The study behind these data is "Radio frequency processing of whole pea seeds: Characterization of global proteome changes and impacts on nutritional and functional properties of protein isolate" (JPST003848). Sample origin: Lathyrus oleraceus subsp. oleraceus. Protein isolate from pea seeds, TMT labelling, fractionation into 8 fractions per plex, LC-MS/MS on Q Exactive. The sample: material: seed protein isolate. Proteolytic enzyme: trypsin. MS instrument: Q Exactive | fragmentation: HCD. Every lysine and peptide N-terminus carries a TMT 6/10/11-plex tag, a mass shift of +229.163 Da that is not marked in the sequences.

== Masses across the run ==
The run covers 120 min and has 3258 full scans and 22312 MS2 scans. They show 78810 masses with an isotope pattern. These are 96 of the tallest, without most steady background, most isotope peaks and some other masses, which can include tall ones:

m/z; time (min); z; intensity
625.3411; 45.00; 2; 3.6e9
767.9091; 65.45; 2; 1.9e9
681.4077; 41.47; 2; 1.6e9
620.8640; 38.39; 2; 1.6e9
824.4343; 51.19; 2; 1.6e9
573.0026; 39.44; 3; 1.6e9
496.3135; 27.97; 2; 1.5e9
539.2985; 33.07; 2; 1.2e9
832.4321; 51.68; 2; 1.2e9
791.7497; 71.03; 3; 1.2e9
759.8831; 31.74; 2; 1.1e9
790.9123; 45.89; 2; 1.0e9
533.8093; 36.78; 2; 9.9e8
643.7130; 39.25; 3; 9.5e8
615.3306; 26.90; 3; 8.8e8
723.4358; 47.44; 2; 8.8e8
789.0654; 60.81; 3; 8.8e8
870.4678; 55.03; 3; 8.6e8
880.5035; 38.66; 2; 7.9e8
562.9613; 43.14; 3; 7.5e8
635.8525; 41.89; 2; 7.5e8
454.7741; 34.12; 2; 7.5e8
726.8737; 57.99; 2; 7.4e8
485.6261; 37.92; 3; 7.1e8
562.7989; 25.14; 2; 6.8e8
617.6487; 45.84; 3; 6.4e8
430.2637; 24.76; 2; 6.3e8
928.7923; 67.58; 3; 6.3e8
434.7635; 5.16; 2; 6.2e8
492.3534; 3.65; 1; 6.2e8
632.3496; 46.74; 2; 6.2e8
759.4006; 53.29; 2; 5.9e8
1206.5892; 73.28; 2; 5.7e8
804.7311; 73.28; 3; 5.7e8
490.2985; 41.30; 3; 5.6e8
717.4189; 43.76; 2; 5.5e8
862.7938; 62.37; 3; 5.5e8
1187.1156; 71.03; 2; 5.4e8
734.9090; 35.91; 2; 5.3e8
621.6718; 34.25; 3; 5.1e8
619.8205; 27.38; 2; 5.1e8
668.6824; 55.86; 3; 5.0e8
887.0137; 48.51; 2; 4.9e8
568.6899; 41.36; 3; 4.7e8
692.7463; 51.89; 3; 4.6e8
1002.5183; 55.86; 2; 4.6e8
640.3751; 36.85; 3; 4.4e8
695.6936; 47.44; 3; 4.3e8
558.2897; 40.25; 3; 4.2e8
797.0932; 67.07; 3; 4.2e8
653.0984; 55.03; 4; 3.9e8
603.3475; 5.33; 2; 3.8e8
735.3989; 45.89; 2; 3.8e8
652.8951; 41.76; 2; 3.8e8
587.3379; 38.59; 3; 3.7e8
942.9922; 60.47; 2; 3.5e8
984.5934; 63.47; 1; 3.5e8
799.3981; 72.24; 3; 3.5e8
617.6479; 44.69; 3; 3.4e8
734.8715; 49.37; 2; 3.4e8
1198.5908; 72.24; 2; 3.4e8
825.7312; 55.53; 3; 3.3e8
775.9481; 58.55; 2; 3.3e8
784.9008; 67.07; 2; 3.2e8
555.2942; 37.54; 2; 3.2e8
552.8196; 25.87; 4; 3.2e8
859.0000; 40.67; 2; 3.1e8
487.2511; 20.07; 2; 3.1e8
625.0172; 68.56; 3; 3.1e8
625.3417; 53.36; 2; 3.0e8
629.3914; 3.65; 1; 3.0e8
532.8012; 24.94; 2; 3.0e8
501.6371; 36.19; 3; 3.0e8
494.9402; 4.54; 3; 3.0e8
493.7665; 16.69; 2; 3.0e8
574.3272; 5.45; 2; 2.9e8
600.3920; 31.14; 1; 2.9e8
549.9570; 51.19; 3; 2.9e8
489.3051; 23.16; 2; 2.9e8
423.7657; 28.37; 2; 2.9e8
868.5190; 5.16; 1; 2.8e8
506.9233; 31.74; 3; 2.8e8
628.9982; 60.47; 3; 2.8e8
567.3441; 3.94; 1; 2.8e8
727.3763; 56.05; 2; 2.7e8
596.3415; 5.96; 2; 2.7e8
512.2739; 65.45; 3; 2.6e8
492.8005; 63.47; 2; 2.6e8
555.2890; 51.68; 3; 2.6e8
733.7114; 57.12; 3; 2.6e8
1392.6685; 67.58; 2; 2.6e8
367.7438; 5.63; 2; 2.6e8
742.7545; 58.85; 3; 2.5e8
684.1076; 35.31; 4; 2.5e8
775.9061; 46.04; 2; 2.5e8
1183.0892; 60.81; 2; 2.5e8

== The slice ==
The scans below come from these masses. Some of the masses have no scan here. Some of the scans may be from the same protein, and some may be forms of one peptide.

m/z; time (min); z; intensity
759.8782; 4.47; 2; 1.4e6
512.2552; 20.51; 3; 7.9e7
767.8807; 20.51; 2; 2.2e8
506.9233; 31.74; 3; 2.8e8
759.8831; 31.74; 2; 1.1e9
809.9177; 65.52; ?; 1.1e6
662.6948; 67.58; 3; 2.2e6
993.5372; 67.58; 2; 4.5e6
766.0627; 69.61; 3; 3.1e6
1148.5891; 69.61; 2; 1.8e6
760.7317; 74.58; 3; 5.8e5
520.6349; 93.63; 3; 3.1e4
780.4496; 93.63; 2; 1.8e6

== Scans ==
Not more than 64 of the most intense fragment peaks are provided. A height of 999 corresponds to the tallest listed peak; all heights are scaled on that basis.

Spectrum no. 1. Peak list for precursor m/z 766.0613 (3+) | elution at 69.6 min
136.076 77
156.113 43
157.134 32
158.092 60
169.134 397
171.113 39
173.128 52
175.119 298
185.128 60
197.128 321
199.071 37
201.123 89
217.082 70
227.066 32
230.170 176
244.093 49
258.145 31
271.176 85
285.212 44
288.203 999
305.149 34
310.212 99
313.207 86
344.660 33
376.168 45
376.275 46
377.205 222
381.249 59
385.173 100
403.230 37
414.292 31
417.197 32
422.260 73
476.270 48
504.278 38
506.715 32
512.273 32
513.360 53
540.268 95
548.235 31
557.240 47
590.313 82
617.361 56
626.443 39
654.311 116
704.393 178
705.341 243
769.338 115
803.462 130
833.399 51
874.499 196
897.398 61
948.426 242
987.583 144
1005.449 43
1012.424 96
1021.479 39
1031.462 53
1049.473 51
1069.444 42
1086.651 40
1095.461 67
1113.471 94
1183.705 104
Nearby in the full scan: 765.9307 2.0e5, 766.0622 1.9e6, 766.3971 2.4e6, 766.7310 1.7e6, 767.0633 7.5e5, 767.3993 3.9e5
ID: M(+15.99)YNDQDTPVIAVSLTDIR
How sure: 99%
Identified fragments: imm Y 136.076 | internal IA-CO 157.134 | y1-NH3 158.092 | internal PV-CO 169.134 | internal AV 171.113 | internal SL-CO 173.128 | y1 175.119 | internal IA 185.128 | internal PV 197.128 | internal DT-H2O 199.071 | internal SL 201.123 | internal DT 217.082 | cleaved tag 230.170 | internal DQ 244.093 | internal AVS 258.145 | y2-NH3 271.176 | y2 288.203 | internal PVI 310.212 | b1 377.205 | internal PVIA 381.249 | y3 403.230 | internal SLTD 417.197 | b2-CH4SO 476.270 | y4 504.278 | a2 512.273 | b2 540.268 | b3-CH4SO 590.313 | y5 617.361 | b3 654.311 | y6 704.393 | b4-CH4SO 705.341 | b4 769.338 | y7 803.462 | b5-CH4SO 833.399 | y8 874.499 | b5 897.398 | b6-CH4SO 948.426 | y9 987.583 | b6 1012.424 | b7-CH4SO 1049.473 | y10 1086.651 | b7-H2O 1095.461 | b7 1113.471 | y11 1183.705

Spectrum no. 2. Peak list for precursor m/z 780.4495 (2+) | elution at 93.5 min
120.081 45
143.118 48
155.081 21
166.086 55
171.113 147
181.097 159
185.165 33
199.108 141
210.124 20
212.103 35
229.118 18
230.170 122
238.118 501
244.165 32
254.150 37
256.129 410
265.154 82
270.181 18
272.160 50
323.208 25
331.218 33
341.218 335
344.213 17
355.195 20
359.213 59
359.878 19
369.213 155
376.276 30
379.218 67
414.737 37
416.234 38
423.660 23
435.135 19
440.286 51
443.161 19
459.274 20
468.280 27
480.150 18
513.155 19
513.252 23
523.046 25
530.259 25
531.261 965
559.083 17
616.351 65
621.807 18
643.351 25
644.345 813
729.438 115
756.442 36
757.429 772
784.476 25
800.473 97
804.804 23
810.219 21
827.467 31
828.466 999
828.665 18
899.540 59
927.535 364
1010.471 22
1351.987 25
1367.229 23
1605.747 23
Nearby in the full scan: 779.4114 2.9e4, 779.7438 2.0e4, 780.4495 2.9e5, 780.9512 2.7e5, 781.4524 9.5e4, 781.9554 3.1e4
ID: EGDIIAVPTGIVF
How sure: 99%
Identified fragments: imm F 120.081 | internal AV-CO 143.118 | y1 166.086 | internal AV 171.113 | internal PT-H2O 181.097 | internal PT 199.108 | internal DI 229.118 | cleaved tag 230.170 | internal PTG-H2O 238.118 | internal TGI-H2O 254.150 | internal PTG 256.129 | y2 265.154 | internal GIV 270.181 | internal TGI 272.160 | a1 331.218 | internal VPTG 355.195 | b1 359.213 | internal AVPT 369.213 | b2 416.234 | internal PTGIV 468.280 | b3-H2O 513.252 | b3 531.261 | a4 616.351 | b4 644.345 | a5 729.438 | b5 757.429 | a6 800.473 | b6 828.466 | a7 899.540 | b7 927.535

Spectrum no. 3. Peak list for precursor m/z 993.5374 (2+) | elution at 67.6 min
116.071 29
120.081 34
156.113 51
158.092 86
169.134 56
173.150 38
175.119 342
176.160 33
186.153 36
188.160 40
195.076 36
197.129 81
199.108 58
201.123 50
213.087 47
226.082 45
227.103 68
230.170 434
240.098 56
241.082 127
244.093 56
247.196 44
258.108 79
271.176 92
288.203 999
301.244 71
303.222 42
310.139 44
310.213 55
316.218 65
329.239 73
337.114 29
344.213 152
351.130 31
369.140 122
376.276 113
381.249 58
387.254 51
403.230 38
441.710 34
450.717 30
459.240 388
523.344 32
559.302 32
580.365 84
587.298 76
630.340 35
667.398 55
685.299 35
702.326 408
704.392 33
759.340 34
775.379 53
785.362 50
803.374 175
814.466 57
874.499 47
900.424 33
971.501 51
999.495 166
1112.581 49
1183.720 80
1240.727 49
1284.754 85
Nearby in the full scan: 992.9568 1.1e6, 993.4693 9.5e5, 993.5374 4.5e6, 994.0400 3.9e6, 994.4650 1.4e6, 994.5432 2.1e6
Compared with scan 1, this peptide measures about 310.10 Da lighter. Recurring here: scan 1's y1, y2, y3, y6 and y8. Moved by the same mass: that scan's b3 to 344.213 (b1 here), b4 to 459.240 (b2 here), b5 to 587.298 (b3 here), b6 to 702.326 (b4 here), b7 to 803.374 (b5 here).
ID: NDQDTPVIAVSLTDIR
How sure: 99%
Identified fragments: y1-NH3 158.092 | internal PV-CO 169.134 | y1 175.119 | internal PV 197.129 | internal TP 199.108 | internal SL 201.123 | cleaved tag 230.170 | internal DQ 244.093 | y2-NH3 271.176 | y2 288.203 | internal PVI 310.213 | a1 316.218 | b1 344.213 | internal PVIA 381.249 | y3 403.230 | b2 459.240 | a3 559.302 | b3 587.298 | b4-NH3 685.299 | b4 702.326 | y6 704.392 | a5 775.379 | b5-H2O 785.362 | b5 803.374 | y8 874.499 | b6 900.424 | a7 971.501 | b7 999.495 | b8 1112.581 | y12 1284.754

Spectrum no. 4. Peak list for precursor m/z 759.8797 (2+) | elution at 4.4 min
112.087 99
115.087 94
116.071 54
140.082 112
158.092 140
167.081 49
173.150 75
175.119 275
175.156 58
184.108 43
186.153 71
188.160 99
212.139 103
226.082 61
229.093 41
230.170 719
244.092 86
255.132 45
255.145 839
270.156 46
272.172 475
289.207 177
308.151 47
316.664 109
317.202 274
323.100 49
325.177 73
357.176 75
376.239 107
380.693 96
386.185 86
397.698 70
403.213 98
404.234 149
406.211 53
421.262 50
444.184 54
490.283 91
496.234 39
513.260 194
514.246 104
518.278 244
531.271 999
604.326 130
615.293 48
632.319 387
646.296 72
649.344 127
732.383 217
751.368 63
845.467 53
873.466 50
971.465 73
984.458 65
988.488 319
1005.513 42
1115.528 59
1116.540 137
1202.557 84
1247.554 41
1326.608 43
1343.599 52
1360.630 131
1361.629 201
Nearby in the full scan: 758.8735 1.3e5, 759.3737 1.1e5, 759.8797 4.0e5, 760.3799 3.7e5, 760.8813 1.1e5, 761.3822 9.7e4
ID: SSNNQLDQMPR
How sure: 99%
Identified fragments: imm R-NH3 112.087 | y1-NH3 158.092 | y1 175.119 | internal NN 229.093 | cleaved tag 230.170 | internal DQ 244.092 | y2-NH3 255.145 | y2 272.172 | a1 289.207 | b1 317.202 | internal QLD 357.176 | a2 376.239 | y3-NH3 386.185 | y3 403.213 | b2 404.234 | internal SNNQ 444.184 | a3 490.283 | y4-H2O 513.260 | y4-NH3 514.246 | b3 518.278 | y4 531.271 | a4 604.326 | b4-NH3 615.293 | b4 632.319 | y5 646.296 | precursor-NH3++ 751.368 | a6 845.467 | b6 873.466 | b7-NH3 971.465 | y8-NH3 984.458 | b7 988.488 | y9 1115.528 | b8 1116.540 | y10 1202.557

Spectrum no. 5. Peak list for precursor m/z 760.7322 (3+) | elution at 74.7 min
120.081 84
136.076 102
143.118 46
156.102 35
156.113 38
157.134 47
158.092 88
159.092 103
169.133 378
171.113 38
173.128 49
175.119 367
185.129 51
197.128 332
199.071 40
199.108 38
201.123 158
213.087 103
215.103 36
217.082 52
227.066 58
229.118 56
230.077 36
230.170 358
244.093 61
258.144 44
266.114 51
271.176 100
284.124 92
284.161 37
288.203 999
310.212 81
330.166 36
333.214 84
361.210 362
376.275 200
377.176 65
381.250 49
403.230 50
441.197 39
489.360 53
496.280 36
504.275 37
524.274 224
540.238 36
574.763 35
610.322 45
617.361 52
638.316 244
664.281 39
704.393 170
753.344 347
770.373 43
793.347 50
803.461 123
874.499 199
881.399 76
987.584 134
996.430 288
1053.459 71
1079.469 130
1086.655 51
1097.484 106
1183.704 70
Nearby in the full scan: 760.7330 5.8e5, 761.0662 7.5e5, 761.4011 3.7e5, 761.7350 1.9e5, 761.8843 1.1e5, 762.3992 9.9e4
Compared with scan 1, this peptide measures about 15.99 Da lighter. The peaks in common include scan 1's y4, y5, y6, y7, y8, y9, y10 and y11. Moved by the same mass: that scan's b1 to 361.210, b2 to 524.274, b3 to 638.316, b4 to 753.344, b5 to 881.399.
ID: MYNDQDTPVIAVSLTDIR
How sure: 99%
Identified fragments: imm Y 136.076 | internal AV-CO 143.118 | internal IA-CO 157.134 | y1-NH3 158.092 | internal PV-CO 169.133 | internal AV 171.113 | internal SL-CO 173.128 | y1 175.119 | internal IA 185.129 | internal PV 197.128 | internal DT-H2O 199.071 | internal TP 199.108 | internal SL 201.123 | internal DT 217.082 | internal DI 229.118 | internal ND 230.077 | cleaved tag 230.170 | internal DQ 244.093 | internal AVS 258.144 | y2-NH3 271.176 | y2 288.203 | internal PVI 310.212 | internal LTD 330.166 | a1 333.214 | b1 361.210 | internal PVIA 381.250 | y3 403.230 | a2 496.280 | y4 504.275 | b2 524.274 | a3 610.322 | y5 617.361 | b3 638.316 | y6 704.393 | b4 753.344 | y7 803.461 | y8 874.499 | b5 881.399 | y9 987.584 | b6 996.430 | b7-H2O 1079.469 | y10 1086.655 | b7 1097.484 | y11 1183.704

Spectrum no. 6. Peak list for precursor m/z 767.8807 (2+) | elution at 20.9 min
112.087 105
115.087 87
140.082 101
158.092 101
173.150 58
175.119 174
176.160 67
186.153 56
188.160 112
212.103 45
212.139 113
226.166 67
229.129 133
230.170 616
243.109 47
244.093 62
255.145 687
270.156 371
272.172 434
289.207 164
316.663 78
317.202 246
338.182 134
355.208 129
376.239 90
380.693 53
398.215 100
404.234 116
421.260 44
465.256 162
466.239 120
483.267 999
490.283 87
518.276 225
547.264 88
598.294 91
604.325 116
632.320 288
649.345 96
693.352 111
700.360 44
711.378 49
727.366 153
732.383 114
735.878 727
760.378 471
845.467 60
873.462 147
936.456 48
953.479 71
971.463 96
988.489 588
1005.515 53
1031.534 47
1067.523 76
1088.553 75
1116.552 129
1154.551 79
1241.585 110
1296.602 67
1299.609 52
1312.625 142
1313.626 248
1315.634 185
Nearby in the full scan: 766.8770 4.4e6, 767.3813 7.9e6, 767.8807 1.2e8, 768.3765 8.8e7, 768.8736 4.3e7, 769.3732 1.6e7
Compared with scan 4, the neutral mass is about 16.00 Da heavier. The peaks in common include scan 4's b2, b3, b4, b6, b7, b8, y1 and y2. Shifted by that mass: that scan's y4 to 547.264.
ID: SSNNQLDQM(+15.99)PR
How sure: 99%
Identified fragments: imm R-NH3 112.087 | y1-NH3 158.092 | y1 175.119 | cleaved tag 230.170 | y2-NH3 255.145 | y2 272.172 | a1 289.207 | b1 317.202 | y3-CH4SO 355.208 | a2 376.239 | b2 404.234 | y4-CH4SO 483.267 | a3 490.283 | b3 518.276 | y4 547.264 | y5-CH4SO 598.294 | a4 604.325 | b4 632.320 | y6-CH4SO 711.378 | a5 732.383 | precursor-CH4SO++ 735.878 | b5 760.378 | a6 845.467 | b6 873.462 | y8-CH4SO 953.479 | b7-NH3 971.463 | b7 988.489 | y9-CH4SO 1067.523 | a8 1088.553 | b8 1116.552 | y10-CH4SO 1154.551

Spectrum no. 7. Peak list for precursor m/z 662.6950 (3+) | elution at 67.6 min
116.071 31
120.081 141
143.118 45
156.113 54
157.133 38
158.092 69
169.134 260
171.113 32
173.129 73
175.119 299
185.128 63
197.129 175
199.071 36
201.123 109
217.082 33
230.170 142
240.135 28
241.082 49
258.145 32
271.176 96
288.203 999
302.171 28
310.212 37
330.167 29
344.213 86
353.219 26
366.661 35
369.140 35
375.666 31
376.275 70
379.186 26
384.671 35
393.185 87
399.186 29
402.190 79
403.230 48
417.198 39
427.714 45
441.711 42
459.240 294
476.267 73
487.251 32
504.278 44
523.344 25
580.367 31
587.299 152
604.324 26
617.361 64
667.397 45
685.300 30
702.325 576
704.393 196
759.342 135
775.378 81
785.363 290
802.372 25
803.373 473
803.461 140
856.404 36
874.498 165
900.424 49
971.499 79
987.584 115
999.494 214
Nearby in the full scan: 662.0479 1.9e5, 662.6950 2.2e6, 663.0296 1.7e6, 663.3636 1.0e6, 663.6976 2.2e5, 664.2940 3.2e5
Same neutral mass as scan 3, at another charge and at about the same time. Shared peaks include that scan's b5, b6, b7, y1, y2, y3, y6 and y8.
ID: NDQDTPVIAVSLTDIR
How sure: 99%
Identified fragments: internal AV-CO 143.118 | internal IA-CO 157.133 | y1-NH3 158.092 | internal PV-CO 169.134 | internal AV 171.113 | internal SL-CO 173.129 | y1 175.119 | internal IA 185.128 | internal PV 197.129 | internal DT-H2O 199.071 | internal SL 201.123 | internal DT 217.082 | cleaved tag 230.170 | internal AVS-H2O 240.135 | internal AVS 258.145 | y2-NH3 271.176 | y2 288.203 | internal SLT 302.171 | internal PVI 310.212 | internal LTD 330.167 | b1 344.213 | y3 403.230 | internal SLTD 417.198 | b2 459.240 | y4-NH3 487.251 | y4 504.278 | b3 587.299 | y5 617.361 | b4-NH3 685.300 | b4 702.325 | y6 704.393 | a5 775.378 | b5-H2O 785.363 | b5 803.373 | y7 803.461 | y8 874.498 | b6 900.424 | a7 971.499 | y9 987.584 | b7 999.494

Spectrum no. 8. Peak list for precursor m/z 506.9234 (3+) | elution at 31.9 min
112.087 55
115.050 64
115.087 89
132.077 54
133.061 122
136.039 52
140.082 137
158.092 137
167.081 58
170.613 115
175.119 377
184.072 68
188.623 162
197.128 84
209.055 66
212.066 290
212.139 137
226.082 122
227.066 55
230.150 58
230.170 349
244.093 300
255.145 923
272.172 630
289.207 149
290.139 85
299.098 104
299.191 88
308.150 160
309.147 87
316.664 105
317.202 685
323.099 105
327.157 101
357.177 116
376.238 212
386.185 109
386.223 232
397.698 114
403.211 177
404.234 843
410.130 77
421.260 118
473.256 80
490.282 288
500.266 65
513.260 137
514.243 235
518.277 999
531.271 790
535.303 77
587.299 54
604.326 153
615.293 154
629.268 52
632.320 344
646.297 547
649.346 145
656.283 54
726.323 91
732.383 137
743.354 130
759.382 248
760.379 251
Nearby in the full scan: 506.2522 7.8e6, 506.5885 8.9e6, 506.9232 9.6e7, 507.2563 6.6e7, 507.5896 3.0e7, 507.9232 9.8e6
Same neutral mass as scan 4, in a different charge state, but 27 min later. The peaks in common include that scan's b2, b3, b4, y1, y2, y3, y4 and y5.
ID: SSNNQLDQMPR
How sure: 99%
Identified fragments: imm R-NH3 112.087 | y1-NH3 158.092 | y1 175.119 | cleaved tag 230.170 | internal DQ 244.093 | y2-NH3 255.145 | y2 272.172 | a1 289.207 | b1 317.202 | internal QLD 357.177 | a2 376.238 | y3-NH3 386.185 | b2-H2O 386.223 | y3 403.211 | b2 404.234 | a3 490.282 | b3-H2O 500.266 | y4-H2O 513.260 | y4-NH3 514.243 | b3 518.277 | y4 531.271 | a4 604.326 | b4-NH3 615.293 | y5-NH3 629.268 | b4 632.320 | y5 646.297 | a5 732.383 | b5-NH3 743.354 | y6 759.382 | b5 760.379

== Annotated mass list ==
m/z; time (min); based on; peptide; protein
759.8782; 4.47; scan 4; SSNNQLDQMPR; LEGA2 (or a close relative)
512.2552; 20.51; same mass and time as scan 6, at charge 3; SSNNQLDQM(+15.99)PR; LEGA2 (or a close relative)
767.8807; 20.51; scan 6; SSNNQLDQM(+15.99)PR; LEGA2 (or a close relative)
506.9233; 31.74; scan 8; SSNNQLDQMPR; LEGA2 (or a close relative)
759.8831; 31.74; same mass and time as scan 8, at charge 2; SSNNQLDQMPR; LEGA2 (or a close relative)
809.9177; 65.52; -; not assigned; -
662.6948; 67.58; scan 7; NDQDTPVIAVSLTDIR; LEGA2 (or a close relative)
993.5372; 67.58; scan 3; NDQDTPVIAVSLTDIR; LEGA2 (or a close relative)
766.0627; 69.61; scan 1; M(+15.99)YNDQDTPVIAVSLTDIR; LEGA2 (or a close relative)
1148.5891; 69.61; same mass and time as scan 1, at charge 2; M(+15.99)YNDQDTPVIAVSLTDIR; LEGA2 (or a close relative)
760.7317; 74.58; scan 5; MYNDQDTPVIAVSLTDIR; LEGA2 (or a close relative)
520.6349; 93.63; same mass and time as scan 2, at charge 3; EGDIIAVPTGIVF; LEGA2 (or a close relative)
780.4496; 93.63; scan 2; EGDIIAVPTGIVF; LEGA2 (or a close relative)

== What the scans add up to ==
- Scans 1, 2, 3, 4, 5, 6, 7 and 8: 4 peptides of Legumin A2 (LEGA2, P15838). These scans cover residues 138-150 and 152-180 of its 520 residues. Each could also come from a close relative.